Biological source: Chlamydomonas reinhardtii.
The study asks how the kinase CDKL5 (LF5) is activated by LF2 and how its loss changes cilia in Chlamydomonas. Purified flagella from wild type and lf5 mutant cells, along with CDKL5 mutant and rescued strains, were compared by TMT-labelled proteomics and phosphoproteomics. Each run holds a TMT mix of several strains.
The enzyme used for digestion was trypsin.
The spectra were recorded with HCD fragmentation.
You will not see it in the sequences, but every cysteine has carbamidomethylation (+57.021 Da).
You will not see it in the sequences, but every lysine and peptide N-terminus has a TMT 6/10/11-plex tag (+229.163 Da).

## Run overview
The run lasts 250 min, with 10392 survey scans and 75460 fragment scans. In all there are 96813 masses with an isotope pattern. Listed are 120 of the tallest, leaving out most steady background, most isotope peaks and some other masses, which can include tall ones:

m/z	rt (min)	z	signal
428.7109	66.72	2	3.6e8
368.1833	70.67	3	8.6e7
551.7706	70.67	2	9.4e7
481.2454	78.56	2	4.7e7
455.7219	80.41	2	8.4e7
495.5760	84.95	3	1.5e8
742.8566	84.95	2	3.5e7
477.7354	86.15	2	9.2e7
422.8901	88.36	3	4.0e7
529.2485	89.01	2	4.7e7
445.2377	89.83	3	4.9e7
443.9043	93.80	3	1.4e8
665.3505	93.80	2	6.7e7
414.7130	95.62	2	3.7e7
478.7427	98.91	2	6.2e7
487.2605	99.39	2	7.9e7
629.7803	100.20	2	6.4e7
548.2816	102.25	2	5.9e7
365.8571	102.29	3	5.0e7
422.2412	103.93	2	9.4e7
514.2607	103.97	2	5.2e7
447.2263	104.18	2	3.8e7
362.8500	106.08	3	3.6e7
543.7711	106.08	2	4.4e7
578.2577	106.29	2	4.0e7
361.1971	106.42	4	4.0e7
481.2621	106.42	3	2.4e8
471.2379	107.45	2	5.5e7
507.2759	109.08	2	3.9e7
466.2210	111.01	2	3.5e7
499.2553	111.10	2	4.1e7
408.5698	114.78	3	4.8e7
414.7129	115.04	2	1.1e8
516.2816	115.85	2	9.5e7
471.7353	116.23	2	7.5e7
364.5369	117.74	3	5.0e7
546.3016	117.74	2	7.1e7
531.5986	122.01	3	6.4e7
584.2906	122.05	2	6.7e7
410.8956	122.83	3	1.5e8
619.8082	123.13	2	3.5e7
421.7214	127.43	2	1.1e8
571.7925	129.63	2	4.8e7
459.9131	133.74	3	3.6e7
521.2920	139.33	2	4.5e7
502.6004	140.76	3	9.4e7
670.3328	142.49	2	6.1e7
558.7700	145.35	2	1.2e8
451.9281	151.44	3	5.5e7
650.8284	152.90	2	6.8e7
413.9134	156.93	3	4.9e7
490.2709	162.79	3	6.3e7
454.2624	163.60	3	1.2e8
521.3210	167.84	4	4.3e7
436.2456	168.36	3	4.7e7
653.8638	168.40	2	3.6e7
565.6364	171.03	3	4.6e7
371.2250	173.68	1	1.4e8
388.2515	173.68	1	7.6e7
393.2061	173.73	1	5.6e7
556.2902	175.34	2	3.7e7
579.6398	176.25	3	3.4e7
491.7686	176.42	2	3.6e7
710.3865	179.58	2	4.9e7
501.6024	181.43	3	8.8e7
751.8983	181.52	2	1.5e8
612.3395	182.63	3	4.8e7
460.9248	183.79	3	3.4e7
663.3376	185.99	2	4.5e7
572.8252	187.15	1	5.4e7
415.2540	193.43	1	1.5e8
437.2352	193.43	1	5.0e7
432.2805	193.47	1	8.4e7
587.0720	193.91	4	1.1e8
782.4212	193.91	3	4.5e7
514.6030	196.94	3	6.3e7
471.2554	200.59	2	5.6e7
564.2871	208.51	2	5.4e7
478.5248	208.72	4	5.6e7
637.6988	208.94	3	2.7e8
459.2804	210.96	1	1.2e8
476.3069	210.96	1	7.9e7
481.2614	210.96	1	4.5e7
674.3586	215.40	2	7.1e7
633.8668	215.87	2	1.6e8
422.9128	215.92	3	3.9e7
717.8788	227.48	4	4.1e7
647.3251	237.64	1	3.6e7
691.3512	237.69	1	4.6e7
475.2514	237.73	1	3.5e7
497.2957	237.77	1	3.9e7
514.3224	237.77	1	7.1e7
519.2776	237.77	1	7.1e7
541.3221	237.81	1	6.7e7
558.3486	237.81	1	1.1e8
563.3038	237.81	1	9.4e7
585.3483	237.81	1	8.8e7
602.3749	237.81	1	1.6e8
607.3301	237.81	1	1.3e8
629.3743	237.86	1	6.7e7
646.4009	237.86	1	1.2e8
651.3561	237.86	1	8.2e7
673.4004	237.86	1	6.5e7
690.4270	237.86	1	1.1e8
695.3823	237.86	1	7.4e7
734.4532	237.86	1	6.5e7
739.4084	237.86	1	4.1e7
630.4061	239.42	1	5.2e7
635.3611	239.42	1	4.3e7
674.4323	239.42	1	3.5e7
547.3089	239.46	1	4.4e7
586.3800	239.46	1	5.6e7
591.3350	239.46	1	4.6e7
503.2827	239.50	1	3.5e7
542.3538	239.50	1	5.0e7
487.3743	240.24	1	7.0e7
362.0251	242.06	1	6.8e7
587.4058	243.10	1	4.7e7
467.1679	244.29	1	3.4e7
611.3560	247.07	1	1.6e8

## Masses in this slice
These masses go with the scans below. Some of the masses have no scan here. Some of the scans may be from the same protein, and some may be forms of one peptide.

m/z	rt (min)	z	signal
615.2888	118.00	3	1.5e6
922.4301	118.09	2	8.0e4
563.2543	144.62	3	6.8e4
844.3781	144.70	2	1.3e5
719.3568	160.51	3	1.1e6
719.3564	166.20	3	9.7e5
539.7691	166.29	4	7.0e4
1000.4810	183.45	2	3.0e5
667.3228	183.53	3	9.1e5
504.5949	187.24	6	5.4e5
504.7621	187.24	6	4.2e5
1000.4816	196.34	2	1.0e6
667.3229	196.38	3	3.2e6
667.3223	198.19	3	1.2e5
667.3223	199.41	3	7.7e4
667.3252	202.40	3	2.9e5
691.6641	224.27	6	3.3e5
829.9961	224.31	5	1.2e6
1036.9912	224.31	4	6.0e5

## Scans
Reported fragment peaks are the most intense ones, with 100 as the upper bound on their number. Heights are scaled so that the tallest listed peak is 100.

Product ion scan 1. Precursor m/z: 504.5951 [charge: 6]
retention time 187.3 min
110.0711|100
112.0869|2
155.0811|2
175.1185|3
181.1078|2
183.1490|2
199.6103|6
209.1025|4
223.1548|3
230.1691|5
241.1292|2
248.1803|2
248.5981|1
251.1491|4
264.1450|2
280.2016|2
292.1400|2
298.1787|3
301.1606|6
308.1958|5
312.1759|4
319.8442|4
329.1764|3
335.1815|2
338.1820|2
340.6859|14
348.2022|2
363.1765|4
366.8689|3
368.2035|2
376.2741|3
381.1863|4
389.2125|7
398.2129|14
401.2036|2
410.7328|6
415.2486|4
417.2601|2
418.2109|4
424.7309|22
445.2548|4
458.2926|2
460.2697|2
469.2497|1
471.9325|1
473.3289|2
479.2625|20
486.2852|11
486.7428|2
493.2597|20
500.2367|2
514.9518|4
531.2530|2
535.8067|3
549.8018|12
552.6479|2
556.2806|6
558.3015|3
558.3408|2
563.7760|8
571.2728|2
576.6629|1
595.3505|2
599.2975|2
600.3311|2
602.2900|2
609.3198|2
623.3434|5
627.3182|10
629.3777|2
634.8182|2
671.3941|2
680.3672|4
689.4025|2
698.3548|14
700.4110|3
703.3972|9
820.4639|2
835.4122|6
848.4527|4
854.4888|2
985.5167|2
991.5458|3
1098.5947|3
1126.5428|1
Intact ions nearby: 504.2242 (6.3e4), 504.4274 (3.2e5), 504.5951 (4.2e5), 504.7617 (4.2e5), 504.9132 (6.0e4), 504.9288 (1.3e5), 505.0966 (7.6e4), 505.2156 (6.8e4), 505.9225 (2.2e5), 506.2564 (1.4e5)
Peptide call: GAGAHGPAHLPPLHLAAPGHHAASAPGS[+79.9663]R as its M+1 isotope, 99%
From: Uncharacterized protein (CHLRE_12g555378v5, A0A2K3D742)
What each peak is: [(110.0711, "immonium H"), (424.7309, "b8^2+"), (493.2597, "b9^2+"), (398.2129, "y4-98"), (698.3548, "y8-98"), (340.6859, "b6^2+"), (549.8018, "b10^2+"), (486.2852, "b4"), (627.3182, "y7-98"), (703.3972, "b13^2+"), (563.7760, "y12-98^2+"), (389.2125, "b7^2+"), (301.1606, "y3-98"), (835.4122, "y9-98"), (556.2806, "y6-98"), (199.6103, "y4-98^2+"), (230.1691, "tag ion"), (623.3434, "b5"), (308.1958, "internal LPP"), (445.2548, "internal HLPP"), (251.1491, "internal HL"), (680.3672, "b6"), (418.2109, "y9-98^2+"), (209.1025, "internal AH"), (514.9518, "b14^3+"), (312.1759, "b5^2+"), (848.4527, "b8"), (363.1765, "internal AHGP"), (415.2486, "b3"), (1098.5947, "b10"), (366.8689, "b10^3+"), (175.1185, "y1"), (329.1764, "b9^3+"), (223.1548, "internal HL-28"), (155.0811, "internal GP"), (458.2926, "a4"), (292.1400, "internal HGP"), (500.2367, "internal PGHHA"), (348.2022, "internal HLP"), (634.8182, "y14-98^2+"), (820.4639, "a8"), (181.1078, "internal AH-28"), (552.6479, "b15^3+"), (595.3505, "a5"), (486.7428, "y10-98^2+"), (558.3408, "internal PPLHL"), (571.2728, "internal PGHHAA"), (599.2975, "y13-98^2+"), (985.5167, "b9"), (629.3777, "internal PPLHLA"), (112.0869, "immonium R-17"), (469.2497, "y5-98"), (248.5981, "y4^2+"), (1126.5428, "y12-98")]

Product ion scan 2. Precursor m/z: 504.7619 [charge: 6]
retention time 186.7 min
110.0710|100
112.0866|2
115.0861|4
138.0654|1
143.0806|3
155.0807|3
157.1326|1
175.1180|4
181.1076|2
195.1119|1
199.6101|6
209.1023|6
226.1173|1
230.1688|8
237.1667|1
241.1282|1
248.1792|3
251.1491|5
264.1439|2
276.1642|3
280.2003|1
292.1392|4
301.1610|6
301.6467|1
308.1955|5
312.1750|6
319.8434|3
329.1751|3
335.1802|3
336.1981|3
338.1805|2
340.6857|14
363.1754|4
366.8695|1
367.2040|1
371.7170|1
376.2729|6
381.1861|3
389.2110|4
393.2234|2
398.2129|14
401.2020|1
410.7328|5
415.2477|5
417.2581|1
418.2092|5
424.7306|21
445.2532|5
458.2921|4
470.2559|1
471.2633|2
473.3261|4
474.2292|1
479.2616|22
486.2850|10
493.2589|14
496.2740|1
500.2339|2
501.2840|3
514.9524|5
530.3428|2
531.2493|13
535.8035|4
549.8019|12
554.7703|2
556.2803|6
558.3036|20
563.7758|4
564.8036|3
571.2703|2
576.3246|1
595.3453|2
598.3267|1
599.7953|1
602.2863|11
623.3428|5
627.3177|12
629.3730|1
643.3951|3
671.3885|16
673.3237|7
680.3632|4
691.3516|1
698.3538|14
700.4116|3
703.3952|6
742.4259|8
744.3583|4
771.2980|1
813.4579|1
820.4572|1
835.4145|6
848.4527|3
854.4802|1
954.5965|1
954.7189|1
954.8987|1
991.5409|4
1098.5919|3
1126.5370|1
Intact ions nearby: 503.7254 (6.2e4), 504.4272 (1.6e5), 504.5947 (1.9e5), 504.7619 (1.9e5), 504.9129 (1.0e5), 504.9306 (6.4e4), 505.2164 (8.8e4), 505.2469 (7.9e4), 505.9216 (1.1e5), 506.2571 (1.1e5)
Peptide call: GAGAHGPAHLPPLHLAAPGHHAASAPGS[+79.9663]R as its M+2 isotope, 98%
From: Uncharacterized protein (CHLRE_12g555378v5, A0A2K3D742)
What each peak is: [(110.0710, "immonium H"), (424.7306, "b8^2+"), (698.3538, "y8-98"), (340.6857, "b6^2+"), (398.2129, "y4-98"), (493.2589, "b9^2+"), (549.8019, "b10^2+"), (627.3177, "y7-98"), (486.2850, "b4"), (230.1688, "tag ion"), (703.3952, "b13^2+"), (835.4145, "y9-98"), (209.1023, "internal AH"), (199.6101, "y4-98^2+"), (312.1750, "b5^2+"), (556.2803, "y6-98"), (301.1610, "y3-98"), (415.2477, "b3"), (251.1491, "internal HL"), (308.1955, "internal LPP"), (418.2092, "y9-98^2+"), (514.9524, "b14^3+"), (623.3428, "b5"), (445.2532, "internal HLPP"), (458.2921, "a4"), (680.3632, "b6"), (115.0861, "internal AA-28"), (175.1180, "y1"), (363.1754, "internal AHGP"), (292.1392, "internal HGP"), (563.7758, "y12-98^2+"), (389.2110, "b7^2+"), (143.0806, "internal AA"), (1098.5919, "b10"), (329.1751, "b9^3+"), (848.4527, "b8"), (155.0807, "internal GP"), (112.0866, "immonium R-17"), (181.1076, "internal AH-28"), (595.3453, "a5"), (571.2703, "internal PGHHAA"), (393.2234, "internal HLAA"), (500.2339, "internal PGHHA"), (195.1119, "internal PP"), (367.2040, "b10^3+ isotope"), (598.3267, "b11^2+"), (366.8695, "b10^3+"), (629.3730, "internal PPLHLA"), (1126.5370, "y12-98"), (820.4572, "a8"), (576.3246, "b16^3+"), (226.1173, "internal GPA"), (691.3516, "y15-98^2+")]

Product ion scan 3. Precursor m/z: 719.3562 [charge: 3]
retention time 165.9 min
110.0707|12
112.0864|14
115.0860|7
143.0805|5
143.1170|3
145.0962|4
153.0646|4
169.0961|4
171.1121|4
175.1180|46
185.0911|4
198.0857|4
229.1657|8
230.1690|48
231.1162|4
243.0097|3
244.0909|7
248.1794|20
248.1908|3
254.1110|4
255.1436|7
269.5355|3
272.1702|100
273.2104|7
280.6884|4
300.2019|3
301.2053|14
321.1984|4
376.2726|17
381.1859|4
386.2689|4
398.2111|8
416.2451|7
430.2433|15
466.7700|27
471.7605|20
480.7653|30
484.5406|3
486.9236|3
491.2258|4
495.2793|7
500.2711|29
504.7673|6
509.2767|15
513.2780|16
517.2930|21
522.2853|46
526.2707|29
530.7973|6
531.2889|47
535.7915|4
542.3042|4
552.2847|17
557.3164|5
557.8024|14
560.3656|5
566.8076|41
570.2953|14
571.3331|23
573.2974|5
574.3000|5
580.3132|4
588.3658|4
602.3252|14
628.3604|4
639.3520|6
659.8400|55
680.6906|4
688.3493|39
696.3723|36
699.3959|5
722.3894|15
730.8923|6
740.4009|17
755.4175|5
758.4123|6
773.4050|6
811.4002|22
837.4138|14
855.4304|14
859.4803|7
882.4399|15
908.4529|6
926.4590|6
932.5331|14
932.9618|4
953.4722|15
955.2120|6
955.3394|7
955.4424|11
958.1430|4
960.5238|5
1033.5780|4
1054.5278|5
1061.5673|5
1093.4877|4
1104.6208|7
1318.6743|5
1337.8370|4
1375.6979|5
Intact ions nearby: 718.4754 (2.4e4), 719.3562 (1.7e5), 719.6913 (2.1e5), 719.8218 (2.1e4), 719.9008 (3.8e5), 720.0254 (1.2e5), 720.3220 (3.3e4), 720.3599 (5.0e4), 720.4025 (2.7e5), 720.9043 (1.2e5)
Peptide call: RTTPSSTTAADGLGATS[+79.9663]PR, 95%
From: Uncharacterized protein (CHLRE_12g555378v5, A0A2K3D742)
What each peak is: [(272.1702, "y2"), (659.8400, "b11^2+"), (230.1690, "tag ion"), (531.2889, "b8^2+"), (175.1180, "y1"), (522.2853, "b8-18^2+"), (566.8076, "b9^2+"), (688.3493, "b12^2+"), (480.7653, "b7^2+"), (571.3331, "b3-17"), (471.7605, "b7-18^2+"), (740.4009, "y8-98"), (513.2780, "y5-98"), (430.2433, "b6^2+"), (112.0864, "immonium R-17"), (855.4304, "y9-98"), (557.8024, "b9-18^2+"), (570.2953, "y6-98"), (932.5331, "a7"), (602.3252, "b10^2+"), (859.4803, "b6"), (255.1436, "y2-17"), (115.0860, "internal AA-28"), (244.0909, "internal ADG"), (773.4050, "b14^2+"), (926.4590, "y10-98"), (755.4175, "b5-17"), (1375.6979, "b12"), (143.0805, "internal AA"), (1318.6743, "b11"), (960.5238, "b7"), (1061.5673, "b8"), (560.3656, "a3"), (185.0911, "internal PS"), (171.1121, "internal GL"), (1033.5780, "a8"), (386.2689, "b1"), (588.3658, "b3"), (143.1170, "internal GL-28")]

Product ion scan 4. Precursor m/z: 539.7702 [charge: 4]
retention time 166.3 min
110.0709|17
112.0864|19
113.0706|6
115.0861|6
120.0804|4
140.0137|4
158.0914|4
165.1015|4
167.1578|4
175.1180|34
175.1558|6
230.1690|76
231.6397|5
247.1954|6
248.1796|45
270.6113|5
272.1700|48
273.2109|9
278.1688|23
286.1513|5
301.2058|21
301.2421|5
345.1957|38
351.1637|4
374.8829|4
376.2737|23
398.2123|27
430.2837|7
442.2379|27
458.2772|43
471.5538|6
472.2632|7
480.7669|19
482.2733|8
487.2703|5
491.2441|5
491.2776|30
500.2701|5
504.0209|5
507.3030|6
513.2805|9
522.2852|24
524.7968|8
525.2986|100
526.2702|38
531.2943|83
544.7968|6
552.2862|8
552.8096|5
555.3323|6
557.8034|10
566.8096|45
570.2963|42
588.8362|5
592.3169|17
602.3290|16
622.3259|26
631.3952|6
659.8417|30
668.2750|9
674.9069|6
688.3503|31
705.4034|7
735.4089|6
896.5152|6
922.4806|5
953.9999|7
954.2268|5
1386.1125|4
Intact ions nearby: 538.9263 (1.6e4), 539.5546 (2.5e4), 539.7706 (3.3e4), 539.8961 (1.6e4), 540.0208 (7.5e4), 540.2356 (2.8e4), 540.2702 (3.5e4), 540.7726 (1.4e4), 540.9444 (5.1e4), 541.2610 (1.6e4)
Same neutral mass as scan 3, in a different charge state and at about the same time. Shared peaks include that scan's b7^2+, b8^2+, b9^2+, b10^2+, b11^2+, b12^2+, y1 and y2.
Peptide call: RTTPSSTTAADGLGATS[+79.9663]PR, 90%; alternatively RTTPSSTTAADGLGAT[+79.9663]SPR, 5%
The peaks do not settle the modification site.
From: Uncharacterized protein (CHLRE_12g555378v5, A0A2K3D742)
What each peak is (first sequence): [(531.2943, "b8^2+"), (230.1690, "tag ion"), (272.1700, "y2"), (566.8096, "b9^2+"), (570.2963, "y6-98"), (175.1180, "y1"), (688.3503, "b12^2+"), (659.8417, "b11^2+"), (442.2379, "y4-98"), (522.2852, "b8-18^2+"), (480.7669, "b7^2+"), (112.0864, "immonium R-17"), (602.3290, "b10^2+"), (557.8034, "b9-18^2+"), (668.2750, "y6"), (513.2805, "y5-98"), (270.6113, "y4^2+"), (158.0914, "y1-17")]

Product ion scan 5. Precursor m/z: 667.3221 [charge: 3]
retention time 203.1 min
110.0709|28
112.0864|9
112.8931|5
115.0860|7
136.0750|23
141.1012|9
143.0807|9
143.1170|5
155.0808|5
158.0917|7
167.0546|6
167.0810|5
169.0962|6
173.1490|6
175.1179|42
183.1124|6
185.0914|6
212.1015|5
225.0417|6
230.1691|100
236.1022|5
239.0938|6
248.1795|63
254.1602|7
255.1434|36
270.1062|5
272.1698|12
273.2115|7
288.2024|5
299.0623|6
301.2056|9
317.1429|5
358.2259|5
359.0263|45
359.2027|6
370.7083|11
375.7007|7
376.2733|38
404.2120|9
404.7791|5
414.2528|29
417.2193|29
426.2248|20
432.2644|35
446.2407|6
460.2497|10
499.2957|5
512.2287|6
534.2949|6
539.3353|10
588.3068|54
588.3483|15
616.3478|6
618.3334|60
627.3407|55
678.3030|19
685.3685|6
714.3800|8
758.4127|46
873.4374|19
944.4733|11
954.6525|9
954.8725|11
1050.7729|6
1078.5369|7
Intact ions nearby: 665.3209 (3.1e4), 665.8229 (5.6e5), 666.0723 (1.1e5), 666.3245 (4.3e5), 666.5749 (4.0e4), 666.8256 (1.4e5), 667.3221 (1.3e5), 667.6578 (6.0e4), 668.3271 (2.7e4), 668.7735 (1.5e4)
Peptide call: TTPSS[+79.9663]TTAADGLGATSPR, 40%; alternatively TTPSST[+79.9663]TAADGLGATSPR, 20%; alternatively TT[+79.9663]PSSTTAADGLGATSPR, 15%; alternatively TTPSSTT[+79.9663]AADGLGATSPR, 10%
The peaks do not settle the modification site.
From: Uncharacterized protein (CHLRE_12g555378v5, A0A2K3D742)
What each peak is (first sequence): [(230.1691, "tag ion"), (588.3068, "y6"), (758.4127, "y8"), (175.1179, "y1"), (255.1434, "y2-17"), (432.2644, "b2"), (414.2528, "b2-18"), (873.4374, "y9"), (588.3483, "a4"), (272.1698, "y2"), (944.4733, "y10"), (370.7083, "y8-18^2+"), (460.2497, "y4"), (112.0864, "immonium R-17"), (254.1602, "y2-18"), (158.0917, "y1-17"), (616.3478, "b4"), (359.2027, "y3"), (685.3685, "b5-98"), (317.1429, "internal GATS")]

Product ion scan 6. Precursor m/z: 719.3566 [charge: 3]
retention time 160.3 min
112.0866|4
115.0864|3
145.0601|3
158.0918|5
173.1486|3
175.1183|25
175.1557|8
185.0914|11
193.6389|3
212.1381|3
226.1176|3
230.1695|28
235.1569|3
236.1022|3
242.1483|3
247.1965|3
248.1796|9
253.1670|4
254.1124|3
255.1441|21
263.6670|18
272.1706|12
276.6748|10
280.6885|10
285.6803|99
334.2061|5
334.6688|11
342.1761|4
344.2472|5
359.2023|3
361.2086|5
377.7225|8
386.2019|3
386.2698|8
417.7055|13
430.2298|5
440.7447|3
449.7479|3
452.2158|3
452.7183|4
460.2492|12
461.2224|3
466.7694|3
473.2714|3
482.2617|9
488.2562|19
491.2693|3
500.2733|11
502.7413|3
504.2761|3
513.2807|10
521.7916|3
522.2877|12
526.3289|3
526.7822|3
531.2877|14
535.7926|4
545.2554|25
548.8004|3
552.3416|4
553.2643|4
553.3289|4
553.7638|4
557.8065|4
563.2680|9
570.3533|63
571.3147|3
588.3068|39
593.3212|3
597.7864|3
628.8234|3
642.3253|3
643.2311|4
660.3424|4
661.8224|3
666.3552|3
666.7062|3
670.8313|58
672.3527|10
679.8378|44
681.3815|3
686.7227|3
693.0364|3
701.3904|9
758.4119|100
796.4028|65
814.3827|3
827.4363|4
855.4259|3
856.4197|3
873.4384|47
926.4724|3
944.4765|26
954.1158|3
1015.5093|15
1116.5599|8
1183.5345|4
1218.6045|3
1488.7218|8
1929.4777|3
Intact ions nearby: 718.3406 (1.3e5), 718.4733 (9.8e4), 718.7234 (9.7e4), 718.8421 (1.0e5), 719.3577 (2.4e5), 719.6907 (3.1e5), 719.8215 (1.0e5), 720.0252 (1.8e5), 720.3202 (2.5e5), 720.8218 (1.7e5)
The same precursor as scan 3, but 6 min earlier. A modification may sit on another residue here, which would move the fragments between the two sites. Shared peaks include that scan's b1, y1 and y2.
Peptide call: RTT[+79.9663]PSSTTAADGLGATSPR, 65%; alternatively RT[+79.9663]TPSSTTAADGLGATSPR, 35%
The peaks do not settle the modification site.
From: Uncharacterized protein (CHLRE_12g555378v5, A0A2K3D742)
What each peak is (first sequence): [(758.4119, "y8"), (285.6803, "b3-98^2+"), (570.3533, "b3-98"), (873.4384, "y9"), (588.3068, "y6"), (230.1695, "tag ion"), (944.4765, "y10"), (175.1183, "y1"), (545.2554, "internal PSSTTA"), (255.1441, "y2-17"), (1015.5093, "y11"), (531.2877, "y5"), (417.7055, "b5-18^2+"), (272.1706, "y2"), (522.2877, "b8-98^2+"), (460.2492, "y4"), (185.0914, "internal PS"), (334.6688, "b3^2+"), (513.2807, "y5-18"), (701.3904, "y7"), (1488.7218, "y16"), (377.7225, "b5-98^2+"), (386.2698, "b1"), (1116.5599, "y12"), (334.2061, "b4-98^2+"), (158.0918, "y1-17"), (112.0866, "immonium R-17"), (557.8065, "b9-98^2+"), (342.1761, "y3-17"), (359.2023, "y3"), (856.4197, "y9-17"), (193.6389, "b1^2+"), (461.2224, "b6-18^2+"), (597.7864, "b9-18^2+"), (926.4724, "y10-18"), (235.1569, "b2-18^2+"), (855.4259, "y9-18"), (593.3212, "b10-98^2+"), (242.1483, "internal LGA")]

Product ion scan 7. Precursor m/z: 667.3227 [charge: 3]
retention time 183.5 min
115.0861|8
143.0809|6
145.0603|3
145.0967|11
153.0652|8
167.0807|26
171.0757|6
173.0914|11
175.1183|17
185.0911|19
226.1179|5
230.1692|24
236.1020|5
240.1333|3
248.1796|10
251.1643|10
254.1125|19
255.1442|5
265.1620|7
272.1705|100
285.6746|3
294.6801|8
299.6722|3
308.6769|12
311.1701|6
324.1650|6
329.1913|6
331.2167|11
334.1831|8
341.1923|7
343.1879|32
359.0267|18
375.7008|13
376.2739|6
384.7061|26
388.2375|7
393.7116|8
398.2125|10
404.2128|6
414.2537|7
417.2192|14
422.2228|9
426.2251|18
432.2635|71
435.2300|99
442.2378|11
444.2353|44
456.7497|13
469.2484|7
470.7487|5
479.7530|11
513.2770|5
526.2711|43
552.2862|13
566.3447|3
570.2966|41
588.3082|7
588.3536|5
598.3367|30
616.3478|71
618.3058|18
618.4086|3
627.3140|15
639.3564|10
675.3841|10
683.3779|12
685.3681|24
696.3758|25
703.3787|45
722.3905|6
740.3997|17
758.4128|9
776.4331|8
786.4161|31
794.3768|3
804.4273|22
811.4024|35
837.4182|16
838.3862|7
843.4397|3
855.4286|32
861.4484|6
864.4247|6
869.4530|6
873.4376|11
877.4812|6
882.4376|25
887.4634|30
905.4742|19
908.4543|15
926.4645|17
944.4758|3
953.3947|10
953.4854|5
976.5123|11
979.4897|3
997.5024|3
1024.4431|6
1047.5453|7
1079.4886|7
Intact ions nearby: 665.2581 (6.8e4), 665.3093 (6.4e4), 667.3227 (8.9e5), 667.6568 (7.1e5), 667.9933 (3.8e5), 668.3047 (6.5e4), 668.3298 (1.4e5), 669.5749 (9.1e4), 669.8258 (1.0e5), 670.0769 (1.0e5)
Compared with scan 3, the neutral mass is about 156.10 Da lighter. Shared peaks include scan 3's y1 and y2. Shifted by that mass: that scan's b3 to 432.2635 (b2 here), b6 to 703.3787 (b5 here), b7 to 804.4273 (b6 here), b8 to 905.4742 (b7 here).
Peptide call: TTPSSTTAADGLGATS[+79.9663]PR, 98%
From: Uncharacterized protein (CHLRE_12g555378v5, A0A2K3D742)
What each peak is: [(272.1705, "y2"), (432.2635, "b2"), (616.3478, "b4"), (703.3787, "b5"), (570.2966, "y6-98"), (855.4286, "y9-98"), (786.4161, "b6-18"), (887.4634, "b7-18"), (598.3367, "b4-18"), (167.0807, "internal PS-18"), (230.1692, "tag ion"), (685.3681, "b5-18"), (804.4273, "b6"), (185.0911, "internal PS"), (905.4742, "b7"), (926.4645, "y10-98"), (175.1183, "y1"), (740.3997, "y8-98"), (683.3779, "y7-98"), (331.2167, "b1"), (173.0914, "internal TA"), (442.2378, "y4-98"), (976.5123, "b8"), (145.0967, "internal TA-28"), (675.3841, "a5"), (776.4331, "a6"), (115.0861, "internal AA-28"), (341.1923, "y3-98"), (1047.5453, "b9"), (838.3862, "y8"), (414.2537, "b2-18"), (143.0809, "internal AA"), (1024.4431, "y10"), (877.4812, "a7"), (513.2770, "y5-98"), (588.3536, "a4"), (255.1442, "y2-17"), (997.5024, "y11-98")]

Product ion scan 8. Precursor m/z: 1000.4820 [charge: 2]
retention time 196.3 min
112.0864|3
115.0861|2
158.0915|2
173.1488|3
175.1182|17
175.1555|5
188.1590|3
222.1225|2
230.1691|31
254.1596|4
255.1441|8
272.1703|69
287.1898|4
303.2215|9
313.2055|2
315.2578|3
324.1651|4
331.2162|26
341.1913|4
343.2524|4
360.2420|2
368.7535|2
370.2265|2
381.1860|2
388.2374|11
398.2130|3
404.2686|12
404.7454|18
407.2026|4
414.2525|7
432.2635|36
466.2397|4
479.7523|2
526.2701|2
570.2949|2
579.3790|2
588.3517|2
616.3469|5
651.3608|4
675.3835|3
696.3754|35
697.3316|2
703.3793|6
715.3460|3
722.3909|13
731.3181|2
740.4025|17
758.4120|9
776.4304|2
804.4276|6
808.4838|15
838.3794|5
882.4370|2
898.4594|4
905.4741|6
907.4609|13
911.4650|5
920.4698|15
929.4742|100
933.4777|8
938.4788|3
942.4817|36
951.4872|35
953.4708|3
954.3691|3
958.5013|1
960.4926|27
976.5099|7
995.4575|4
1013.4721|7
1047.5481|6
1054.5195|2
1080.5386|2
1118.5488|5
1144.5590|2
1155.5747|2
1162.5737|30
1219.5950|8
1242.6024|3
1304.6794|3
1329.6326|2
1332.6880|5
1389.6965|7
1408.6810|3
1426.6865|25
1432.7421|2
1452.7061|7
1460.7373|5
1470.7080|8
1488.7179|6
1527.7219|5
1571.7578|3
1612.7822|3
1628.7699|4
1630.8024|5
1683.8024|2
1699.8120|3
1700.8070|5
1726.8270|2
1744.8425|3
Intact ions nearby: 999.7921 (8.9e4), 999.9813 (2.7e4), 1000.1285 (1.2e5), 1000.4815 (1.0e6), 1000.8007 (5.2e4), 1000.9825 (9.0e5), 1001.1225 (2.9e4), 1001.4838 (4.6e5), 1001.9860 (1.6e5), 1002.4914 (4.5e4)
Same neutral mass as scan 7, in a different charge state, but 13 min later. The peaks in common include that scan's b5, b6, b7, b8, b9, y1, y2 and y8.
Peptide call: TTPSSTTAADGLGATS[+79.9663]PR, 98%
From: Uncharacterized protein (CHLRE_12g555378v5, A0A2K3D742)
What each peak is: [(272.1703, "y2"), (432.2635, "b2"), (951.4872, "precursor-98^2+"), (230.1691, "tag ion"), (1162.5737, "b10"), (331.2162, "b1"), (175.1182, "y1"), (740.4025, "y8-98"), (404.2686, "a2"), (303.2215, "a1"), (255.1441, "y2-17"), (1470.7080, "y16-98"), (1219.5950, "b11"), (976.5099, "b8"), (1389.6965, "b13"), (414.2525, "b2-18"), (804.4276, "b6"), (905.4741, "b7"), (1047.5481, "b9"), (703.3793, "b5"), (1630.8024, "b16-98"), (1332.6880, "b12"), (838.3794, "y8"), (616.3469, "b4"), (1460.7373, "b14"), (254.1596, "y2-18"), (341.1913, "y3-98"), (1304.6794, "a12"), (675.3835, "a5"), (1571.7578, "y17-98"), (112.0864, "immonium R-17"), (570.2949, "y6-98"), (588.3517, "a4"), (1432.7421, "a14"), (158.0915, "y1-17"), (776.4304, "a6"), (1144.5590, "b10-18"), (958.5013, "b8-18")]

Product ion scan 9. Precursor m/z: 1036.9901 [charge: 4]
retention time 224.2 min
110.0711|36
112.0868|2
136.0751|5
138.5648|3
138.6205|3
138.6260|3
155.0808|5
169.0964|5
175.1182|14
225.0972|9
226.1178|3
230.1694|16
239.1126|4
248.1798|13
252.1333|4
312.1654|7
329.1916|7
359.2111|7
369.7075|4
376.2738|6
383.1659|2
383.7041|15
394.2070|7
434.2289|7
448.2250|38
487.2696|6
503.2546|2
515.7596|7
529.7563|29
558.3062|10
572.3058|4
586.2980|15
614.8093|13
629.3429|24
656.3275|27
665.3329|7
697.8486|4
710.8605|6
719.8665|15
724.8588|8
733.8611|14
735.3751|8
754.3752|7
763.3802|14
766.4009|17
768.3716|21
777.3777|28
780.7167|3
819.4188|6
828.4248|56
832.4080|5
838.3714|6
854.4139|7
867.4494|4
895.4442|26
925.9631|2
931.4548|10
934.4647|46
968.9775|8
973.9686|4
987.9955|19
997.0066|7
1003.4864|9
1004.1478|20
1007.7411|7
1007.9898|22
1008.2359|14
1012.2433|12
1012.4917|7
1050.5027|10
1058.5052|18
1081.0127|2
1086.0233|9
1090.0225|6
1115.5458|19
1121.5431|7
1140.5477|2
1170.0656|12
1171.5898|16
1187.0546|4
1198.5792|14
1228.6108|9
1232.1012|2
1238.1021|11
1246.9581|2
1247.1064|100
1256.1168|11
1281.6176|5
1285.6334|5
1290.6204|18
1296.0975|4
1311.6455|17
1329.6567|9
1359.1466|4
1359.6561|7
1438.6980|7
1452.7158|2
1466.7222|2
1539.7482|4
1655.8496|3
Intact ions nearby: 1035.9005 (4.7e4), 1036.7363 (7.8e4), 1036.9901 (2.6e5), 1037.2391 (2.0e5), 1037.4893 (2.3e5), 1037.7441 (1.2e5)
Peptide call: EQAAHEYLGTHSPGPAAYS[+79.9663]PDVSPTRPSPPAYSSPGR as its M+1 isotope, 99%
From: Uncharacterized protein (CHLRE_12g555378v5, A0A2K3D742)
What each peak is: [(1247.1064, "y25-98^2+"), (828.4248, "y16^2+"), (934.4647, "y18^2+"), (448.2250, "b6^2+"), (110.0711, "immonium H"), (529.7563, "b7^2+"), (777.3777, "b12^2+"), (656.3275, "b10-18^2+"), (895.4442, "b6"), (629.3429, "b4"), (768.3716, "b12-18^2+"), (1115.5458, "y11"), (1290.6204, "y26-98^2+"), (1058.5052, "b7"), (766.4009, "b5"), (1311.6455, "b10-18"), (1171.5898, "b8"), (230.1694, "tag ion"), (383.7041, "b5^2+"), (586.2980, "b8^2+"), (733.8611, "b11^2+"), (175.1182, "y1"), (1198.5792, "y24-98^2+"), (614.8093, "b9^2+"), (1012.2433, "precursor-98^4+"), (1170.0656, "y23-98^2+"), (931.4548, "y9"), (1050.5027, "y20-98^2+"), (558.3062, "b3"), (1228.6108, "b9"), (225.0972, "internal HS"), (1086.0233, "y21-98^2+"), (1329.6567, "b10"), (735.3751, "y14^2+"), (724.8588, "b11-18^2+"), (968.9775, "y19-98^2+"), (1359.6561, "y27-98^2+ isotope"), (665.3329, "b10^2+"), (329.1916, "y3"), (394.2070, "internal PGPAA"), (1121.5431, "y22-98^2+"), (1012.4917, "precursor-98^4+ isotope"), (359.2111, "b1"), (854.4139, "b14^2+"), (312.1654, "y3-17"), (1090.0225, "b19-98^2+"), (487.2696, "b2"), (819.4188, "y16-18^2+"), (155.0808, "internal PG"), (169.0964, "internal PA"), (136.0751, "immonium Y"), (867.4494, "a6"), (1296.0975, "y25^2+"), (1539.7482, "y15-17"), (252.1333, "y5^2+"), (1359.1466, "y27-98^2+"), (239.1126, "internal TH"), (973.9686, "b17^2+"), (226.1178, "internal GPA"), (1655.8496, "y16"), (1452.7158, "y14-17"), (383.1659, "internal GTHS"), (112.0868, "immonium R-17"), (1466.7222, "b11"), (503.2546, "y5")]

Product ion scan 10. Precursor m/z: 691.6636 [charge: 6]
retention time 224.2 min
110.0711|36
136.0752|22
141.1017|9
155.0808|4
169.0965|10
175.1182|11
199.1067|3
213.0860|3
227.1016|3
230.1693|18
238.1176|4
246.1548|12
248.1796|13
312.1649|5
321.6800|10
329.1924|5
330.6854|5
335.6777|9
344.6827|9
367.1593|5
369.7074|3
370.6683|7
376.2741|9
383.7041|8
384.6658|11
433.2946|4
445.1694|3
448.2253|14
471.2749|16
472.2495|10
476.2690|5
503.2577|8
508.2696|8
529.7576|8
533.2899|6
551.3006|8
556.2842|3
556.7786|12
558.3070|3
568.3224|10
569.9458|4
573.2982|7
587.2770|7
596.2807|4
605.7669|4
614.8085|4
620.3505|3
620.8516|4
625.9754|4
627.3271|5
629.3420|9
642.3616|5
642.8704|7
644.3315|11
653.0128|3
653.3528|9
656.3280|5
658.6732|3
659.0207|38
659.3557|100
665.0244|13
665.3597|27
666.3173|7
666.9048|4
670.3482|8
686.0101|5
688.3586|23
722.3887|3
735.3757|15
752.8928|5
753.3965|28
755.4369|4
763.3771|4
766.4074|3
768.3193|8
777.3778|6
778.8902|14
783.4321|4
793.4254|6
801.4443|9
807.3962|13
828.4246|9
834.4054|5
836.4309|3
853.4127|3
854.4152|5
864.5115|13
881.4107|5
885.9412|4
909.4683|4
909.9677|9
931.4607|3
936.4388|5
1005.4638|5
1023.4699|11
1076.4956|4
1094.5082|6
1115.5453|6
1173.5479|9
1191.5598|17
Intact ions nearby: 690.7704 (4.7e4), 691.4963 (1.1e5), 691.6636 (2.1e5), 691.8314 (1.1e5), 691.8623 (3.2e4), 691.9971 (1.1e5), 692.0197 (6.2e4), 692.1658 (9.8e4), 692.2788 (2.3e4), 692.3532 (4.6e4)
Peptide call: EQAAHEYLGTHSPGPAAY[+79.9663]SPDVSPTRPSPPAYSSPGR as its M+1 isotope, 80%; alternatively EQAAHEYLGTHSPGPAAYS[+79.9663]PDVSPTRPSPPAYSSPGR as its M+1 isotope, 15%
The peaks do not settle the modification site.
From: Uncharacterized protein (CHLRE_12g555378v5, A0A2K3D742)
What each peak is (first sequence): [(110.0711, "immonium H"), (136.0752, "immonium Y"), (230.1693, "tag ion"), (735.3757, "y14^2+"), (448.2253, "b6^2+"), (778.8902, "y15^2+"), (175.1182, "y1"), (828.4246, "y16^2+"), (629.3420, "b4"), (383.7041, "b5^2+"), (503.2577, "y5"), (529.7576, "b7^2+"), (666.3173, "y6"), (1115.5453, "y11"), (777.3778, "b12^2+"), (627.3271, "y12-18^2+"), (329.1924, "y3"), (656.3280, "b10-18^2+"), (854.4152, "b14^2+"), (312.1649, "y3-17"), (834.4054, "y8"), (569.9458, "b14^3+"), (625.9754, "b16^3+"), (614.8085, "b9^2+"), (885.9412, "y17^2+"), (766.4074, "b5"), (558.3070, "b3"), (931.4607, "y9")]

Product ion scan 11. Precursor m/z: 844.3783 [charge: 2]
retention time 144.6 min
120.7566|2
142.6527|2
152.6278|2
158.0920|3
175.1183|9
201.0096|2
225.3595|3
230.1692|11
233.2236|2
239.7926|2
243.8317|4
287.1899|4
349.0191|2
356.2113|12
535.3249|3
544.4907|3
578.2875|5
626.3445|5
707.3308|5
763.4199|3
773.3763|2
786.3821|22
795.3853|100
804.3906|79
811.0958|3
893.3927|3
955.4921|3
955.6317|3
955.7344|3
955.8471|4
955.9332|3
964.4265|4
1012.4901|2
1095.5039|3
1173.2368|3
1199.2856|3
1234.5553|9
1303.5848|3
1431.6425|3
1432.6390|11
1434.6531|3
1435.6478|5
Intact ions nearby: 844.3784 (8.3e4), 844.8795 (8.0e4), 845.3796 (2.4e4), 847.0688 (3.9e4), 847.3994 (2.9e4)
Peptide call: GS[+79.9663]GGGVAGEEASTSGR, 90%
From: Threonylcarbamoyl-AMP synthase (CHLRE_05g234657v5, A0A2K3DSN0)
What each peak is: [(795.3853, "precursor-98^2+"), (356.2113, "b2-98"), (230.1692, "tag ion"), (1234.5553, "y14"), (175.1183, "y1"), (707.3308, "y7"), (626.3445, "b6-98"), (578.2875, "y6"), (287.1899, "b1"), (964.4265, "y10"), (893.3927, "y9"), (1303.5848, "y15-98"), (158.0920, "y1-17"), (1012.4901, "b10-98")]

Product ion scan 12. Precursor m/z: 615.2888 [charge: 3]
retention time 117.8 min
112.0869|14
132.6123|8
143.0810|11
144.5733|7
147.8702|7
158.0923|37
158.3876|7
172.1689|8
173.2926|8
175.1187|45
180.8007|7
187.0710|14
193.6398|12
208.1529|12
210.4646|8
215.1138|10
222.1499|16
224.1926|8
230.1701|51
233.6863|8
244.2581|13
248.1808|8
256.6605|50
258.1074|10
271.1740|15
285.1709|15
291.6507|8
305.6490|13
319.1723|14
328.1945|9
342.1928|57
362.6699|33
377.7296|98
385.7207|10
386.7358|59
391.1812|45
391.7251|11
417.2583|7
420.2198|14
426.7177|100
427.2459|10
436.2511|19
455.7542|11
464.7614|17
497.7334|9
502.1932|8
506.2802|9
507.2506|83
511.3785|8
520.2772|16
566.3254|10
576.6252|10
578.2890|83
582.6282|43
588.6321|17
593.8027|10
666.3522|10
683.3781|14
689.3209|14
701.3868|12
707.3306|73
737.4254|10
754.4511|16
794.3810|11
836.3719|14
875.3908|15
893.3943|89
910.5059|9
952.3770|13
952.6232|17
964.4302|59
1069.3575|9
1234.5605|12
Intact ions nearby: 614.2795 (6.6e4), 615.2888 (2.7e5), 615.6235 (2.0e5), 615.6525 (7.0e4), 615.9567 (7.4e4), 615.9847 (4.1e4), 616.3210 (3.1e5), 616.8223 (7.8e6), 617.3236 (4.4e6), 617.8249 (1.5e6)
Against scan 11, this peptide measures about 156.10 Da heavier. Recurring here: scan 11's y1, y6, y7, y9, y10 and y14.
Peptide call: RGS[+79.9663]GGGVAGEEASTSGR, 99%
From: Threonylcarbamoyl-AMP synthase (CHLRE_05g234657v5, A0A2K3DSN0)
What each peak is: [(893.3943, "y9"), (578.2890, "y6"), (507.2506, "y5"), (707.3306, "y7"), (964.4302, "y10"), (342.1928, "b6-98^2+"), (230.1701, "tag ion"), (256.6605, "b3-98^2+"), (391.1812, "b6^2+"), (175.1187, "y1"), (582.6282, "precursor-98^3+"), (158.0923, "y1-17"), (362.6699, "b5^2+"), (520.2772, "b10-98^2+"), (222.1499, "b2^2+"), (285.1709, "b4-98^2+"), (875.3908, "y9-18"), (836.3719, "y8"), (319.1723, "y3"), (112.0869, "immonium R-17"), (187.0710, "internal GE"), (683.3781, "b6-98"), (420.2198, "y4"), (689.3209, "y7-18"), (305.6490, "b3^2+"), (1234.5605, "y14"), (193.6398, "b1^2+"), (391.7251, "b7-98^2+"), (455.7542, "b9-98^2+"), (215.1138, "y2-17"), (258.1074, "internal AGE"), (427.2459, "b8-98^2+"), (910.5059, "b9-98")]

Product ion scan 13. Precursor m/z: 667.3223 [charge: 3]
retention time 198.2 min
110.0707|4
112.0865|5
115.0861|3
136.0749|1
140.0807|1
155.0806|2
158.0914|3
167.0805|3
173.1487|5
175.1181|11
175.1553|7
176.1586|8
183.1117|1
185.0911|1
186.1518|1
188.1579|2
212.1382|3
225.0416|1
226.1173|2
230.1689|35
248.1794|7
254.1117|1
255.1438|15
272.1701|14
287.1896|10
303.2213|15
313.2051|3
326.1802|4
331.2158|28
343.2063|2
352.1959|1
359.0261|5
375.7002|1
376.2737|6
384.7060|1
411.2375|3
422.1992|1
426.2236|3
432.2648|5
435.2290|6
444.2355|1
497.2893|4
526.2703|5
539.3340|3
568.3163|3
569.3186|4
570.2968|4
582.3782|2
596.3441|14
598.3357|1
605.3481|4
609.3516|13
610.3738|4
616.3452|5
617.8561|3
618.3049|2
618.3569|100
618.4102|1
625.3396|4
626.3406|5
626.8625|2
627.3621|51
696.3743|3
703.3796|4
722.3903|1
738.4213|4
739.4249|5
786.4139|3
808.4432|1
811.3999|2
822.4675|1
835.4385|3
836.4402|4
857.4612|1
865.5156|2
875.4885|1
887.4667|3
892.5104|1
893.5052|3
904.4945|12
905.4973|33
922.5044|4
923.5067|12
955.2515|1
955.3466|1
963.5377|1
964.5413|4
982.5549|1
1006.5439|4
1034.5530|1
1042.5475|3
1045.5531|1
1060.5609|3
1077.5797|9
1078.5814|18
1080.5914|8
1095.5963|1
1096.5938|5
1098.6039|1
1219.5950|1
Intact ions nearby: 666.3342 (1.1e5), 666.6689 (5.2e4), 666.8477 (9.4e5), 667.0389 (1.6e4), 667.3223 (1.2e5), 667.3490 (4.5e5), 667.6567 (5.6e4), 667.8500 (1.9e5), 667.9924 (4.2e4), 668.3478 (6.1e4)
Same precursor as scan 7, but 15 min later. Shared peaks include scan 7's b1, b2, b4, b5, y1 and y2.
Peptide call: TTPSSTTAADGLGATS[+79.9663]PR, 75%; alternatively TTPSSTTAADGLGAT[+79.9663]SPR, 5%; alternatively something else, 20%
The peaks do not settle the modification site.
From: Uncharacterized protein (CHLRE_12g555378v5, A0A2K3D742)
What each peak is (first sequence): [(230.1689, "tag ion"), (331.2158, "b1"), (303.2213, "a1"), (255.1438, "y2-17"), (272.1701, "y2"), (175.1181, "y1"), (432.2648, "b2"), (112.0865, "immonium R-17"), (616.3452, "b4"), (703.3796, "b5"), (570.2968, "y6-98"), (786.4139, "b6-18"), (887.4667, "b7-18"), (158.0914, "y1-17"), (598.3357, "b4-18"), (1219.5950, "b11")]

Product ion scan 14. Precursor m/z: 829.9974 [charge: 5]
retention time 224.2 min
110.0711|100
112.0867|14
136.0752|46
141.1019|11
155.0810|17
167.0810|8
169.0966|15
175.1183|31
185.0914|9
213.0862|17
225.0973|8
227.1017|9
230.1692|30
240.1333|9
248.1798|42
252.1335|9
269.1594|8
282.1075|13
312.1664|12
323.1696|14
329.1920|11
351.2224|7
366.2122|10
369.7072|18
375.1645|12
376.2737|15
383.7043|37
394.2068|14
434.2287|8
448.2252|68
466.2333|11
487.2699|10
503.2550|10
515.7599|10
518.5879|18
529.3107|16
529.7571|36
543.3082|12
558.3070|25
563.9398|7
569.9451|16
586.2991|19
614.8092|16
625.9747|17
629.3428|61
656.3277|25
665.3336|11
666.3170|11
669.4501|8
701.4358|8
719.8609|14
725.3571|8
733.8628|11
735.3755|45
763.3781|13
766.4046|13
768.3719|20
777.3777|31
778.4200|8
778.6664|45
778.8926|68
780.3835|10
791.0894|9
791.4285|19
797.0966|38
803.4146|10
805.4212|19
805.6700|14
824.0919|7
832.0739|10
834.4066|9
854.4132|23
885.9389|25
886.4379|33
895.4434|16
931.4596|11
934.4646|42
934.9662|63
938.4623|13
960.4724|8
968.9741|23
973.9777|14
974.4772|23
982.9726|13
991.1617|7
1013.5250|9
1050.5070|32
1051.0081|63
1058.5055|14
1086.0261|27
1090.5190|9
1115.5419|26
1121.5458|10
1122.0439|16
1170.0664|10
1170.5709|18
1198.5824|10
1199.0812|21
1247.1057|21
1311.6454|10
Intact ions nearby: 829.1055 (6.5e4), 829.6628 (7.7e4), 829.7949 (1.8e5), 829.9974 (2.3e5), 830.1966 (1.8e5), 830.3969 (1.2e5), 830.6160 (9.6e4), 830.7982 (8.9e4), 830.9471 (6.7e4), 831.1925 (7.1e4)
Peptide call: EQAAHEYLGTHSPGPAAYS[+79.9663]PDVSPTRPSPPAYSSPGR as its M+2 isotope, 99%
From: Uncharacterized protein (CHLRE_12g555378v5, A0A2K3D742)
What each peak is: [(110.0711, "immonium H"), (778.8926, "y15^2+"), (448.2252, "b6^2+"), (1051.0081, "y20-98^2+ isotope"), (934.9662, "y18^2+ isotope"), (629.3428, "b4"), (136.0752, "immonium Y"), (735.3755, "y14^2+"), (934.4646, "y18^2+"), (383.7043, "b5^2+"), (529.7571, "b7^2+"), (886.4379, "y17^2+ isotope"), (1050.5070, "y20-98^2+"), (175.1183, "y1"), (777.3777, "b12^2+"), (230.1692, "tag ion"), (1086.0261, "y21-98^2+"), (1115.5419, "y11"), (656.3277, "b10-18^2+"), (885.9389, "y17^2+"), (558.3070, "b3"), (968.9741, "y19-98^2+"), (854.4132, "b14^2+"), (974.4772, "b17^2+ isotope"), (1199.0812, "y24-98^2+ isotope"), (1247.1057, "y25-98^2+"), (768.3719, "b12-18^2+"), (586.2991, "b8^2+"), (518.5879, "b12^3+"), (1170.5709, "y23-98^2+ isotope"), (213.0862, "internal PD"), (625.9747, "b16^3+"), (155.0810, "internal PG"), (569.9451, "b14^3+"), (895.4434, "b6"), (614.8092, "b9^2+"), (1122.0439, "y22-98^2+ isotope"), (169.0966, "internal PA"), (112.0867, "immonium R-17"), (1058.5055, "b7"), (973.9777, "b17^2+"), (323.1696, "internal PGPA"), (394.2068, "internal PGPAA"), (766.4046, "b5"), (938.4623, "b16^2+"), (312.1664, "y3-17"), (733.8628, "b11^2+"), (666.3170, "y6"), (141.1019, "internal PA-28"), (329.1920, "y3"), (466.2333, "y9^2+"), (931.4596, "y9"), (665.3336, "b10^2+"), (1121.5458, "y22-98^2+"), (503.2550, "y5"), (1311.6454, "b10-18"), (1198.5824, "y24-98^2+"), (1170.0664, "y23-98^2+"), (487.2699, "b2"), (185.0914, "internal SP"), (240.1333, "internal PAA"), (252.1335, "y5^2+"), (834.4066, "y8"), (167.0810, "internal SP-18"), (225.0973, "internal HS")]

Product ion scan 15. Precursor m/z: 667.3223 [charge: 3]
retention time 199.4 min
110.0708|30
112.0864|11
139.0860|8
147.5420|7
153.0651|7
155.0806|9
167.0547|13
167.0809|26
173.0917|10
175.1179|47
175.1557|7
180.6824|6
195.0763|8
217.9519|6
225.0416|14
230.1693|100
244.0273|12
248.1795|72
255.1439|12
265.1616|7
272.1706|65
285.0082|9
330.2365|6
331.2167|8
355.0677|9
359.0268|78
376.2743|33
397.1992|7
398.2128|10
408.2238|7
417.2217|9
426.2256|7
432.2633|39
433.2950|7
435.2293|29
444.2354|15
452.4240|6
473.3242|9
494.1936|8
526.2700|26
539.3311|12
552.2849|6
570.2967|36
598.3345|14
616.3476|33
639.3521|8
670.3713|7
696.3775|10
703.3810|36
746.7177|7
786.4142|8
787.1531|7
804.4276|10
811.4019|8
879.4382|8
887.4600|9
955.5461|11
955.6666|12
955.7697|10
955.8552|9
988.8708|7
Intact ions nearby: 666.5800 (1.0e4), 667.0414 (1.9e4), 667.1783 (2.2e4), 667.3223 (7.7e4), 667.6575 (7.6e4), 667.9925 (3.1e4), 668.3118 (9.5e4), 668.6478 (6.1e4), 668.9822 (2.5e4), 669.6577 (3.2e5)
Same precursor as scan 7, but 16 min later. Recurring here: that scan's b1, b2, b4, b5, b6, y1 and y2.
Peptide call: TTPSSTTAADGLGATS[+79.9663]PR, 80%; alternatively TTPSSTTAADGLGAT[+79.9663]SPR, 5%; alternatively something else, 15%
The peaks do not settle the modification site.
From: Uncharacterized protein (CHLRE_12g555378v5, A0A2K3D742)
What each peak is (first sequence): [(230.1693, "tag ion"), (272.1706, "y2"), (175.1179, "y1"), (432.2633, "b2"), (570.2967, "y6-98"), (703.3810, "b5"), (616.3476, "b4"), (598.3345, "b4-18"), (255.1439, "y2-17"), (112.0864, "immonium R-17"), (804.4276, "b6"), (887.4600, "b7-18"), (786.4142, "b6-18"), (331.2167, "b1")]

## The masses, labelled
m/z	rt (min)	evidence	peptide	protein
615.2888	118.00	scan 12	RGS[+79.9663]GGGVAGEEASTSGR	Threonylcarbamoyl-AMP synthase (A0A2K3DSN0)
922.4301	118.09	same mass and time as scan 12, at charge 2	RGS[+79.9663]GGGVAGEEASTSGR	Threonylcarbamoyl-AMP synthase (A0A2K3DSN0)
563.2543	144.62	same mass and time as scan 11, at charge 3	GS[+79.9663]GGGVAGEEASTSGR	Threonylcarbamoyl-AMP synthase (A0A2K3DSN0)
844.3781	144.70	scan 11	GS[+79.9663]GGGVAGEEASTSGR	Threonylcarbamoyl-AMP synthase (A0A2K3DSN0)
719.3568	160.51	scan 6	RTT[+79.9663]PSSTTAADGLGATSPR (site uncertain)	Uncharacterized protein (A0A2K3D742)
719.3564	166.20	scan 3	RTTPSSTTAADGLGATS[+79.9663]PR	Uncharacterized protein (A0A2K3D742)
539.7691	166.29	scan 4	RTTPSSTTAADGLGATS[+79.9663]PR (site uncertain)	Uncharacterized protein (A0A2K3D742)
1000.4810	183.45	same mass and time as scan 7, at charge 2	TTPSSTTAADGLGATS[+79.9663]PR	Uncharacterized protein (A0A2K3D742)
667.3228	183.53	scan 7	TTPSSTTAADGLGATS[+79.9663]PR	Uncharacterized protein (A0A2K3D742)
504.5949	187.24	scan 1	GAGAHGPAHLPPLHLAAPGHHAASAPGS[+79.9663]R as its M+1 isotope	Uncharacterized protein (A0A2K3D742)
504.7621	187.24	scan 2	GAGAHGPAHLPPLHLAAPGHHAASAPGS[+79.9663]R as its M+2 isotope	Uncharacterized protein (A0A2K3D742)
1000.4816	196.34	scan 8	TTPSSTTAADGLGATS[+79.9663]PR	Uncharacterized protein (A0A2K3D742)
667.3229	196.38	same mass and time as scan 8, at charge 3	TTPSSTTAADGLGATS[+79.9663]PR	Uncharacterized protein (A0A2K3D742)
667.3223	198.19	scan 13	TTPSSTTAADGLGATS[+79.9663]PR (site uncertain)	Uncharacterized protein (A0A2K3D742)
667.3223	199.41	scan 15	TTPSSTTAADGLGATS[+79.9663]PR (site uncertain)	Uncharacterized protein (A0A2K3D742)
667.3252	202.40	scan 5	TTPSS[+79.9663]TTAADGLGATSPR (site uncertain)	Uncharacterized protein (A0A2K3D742)
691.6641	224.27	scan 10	EQAAHEYLGTHSPGPAAY[+79.9663]SPDVSPTRPSPPAYSSPGR as its M+1 isotope (site uncertain)	Uncharacterized protein (A0A2K3D742)
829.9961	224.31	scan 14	EQAAHEYLGTHSPGPAAYS[+79.9663]PDVSPTRPSPPAYSSPGR as its M+2 isotope	Uncharacterized protein (A0A2K3D742)
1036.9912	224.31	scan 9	EQAAHEYLGTHSPGPAAYS[+79.9663]PDVSPTRPSPPAYSSPGR as its M+1 isotope	Uncharacterized protein (A0A2K3D742)

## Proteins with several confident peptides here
- Scans 1, 2, 3, 4, 5, 6, 7, 8, 9, 10, 13, 14 and 15: 4 peptides of Uncharacterized protein (CHLRE_12g555378v5, A0A2K3D742). These scans cover residues 545-592 and 809-845 of its 958 residues.
- Scans 11 and 12: 2 peptides of Threonylcarbamoyl-AMP synthase (CHLRE_05g234657v5, A0A2K3DSN0). These scans cover residues 45-61 of its 569 residues.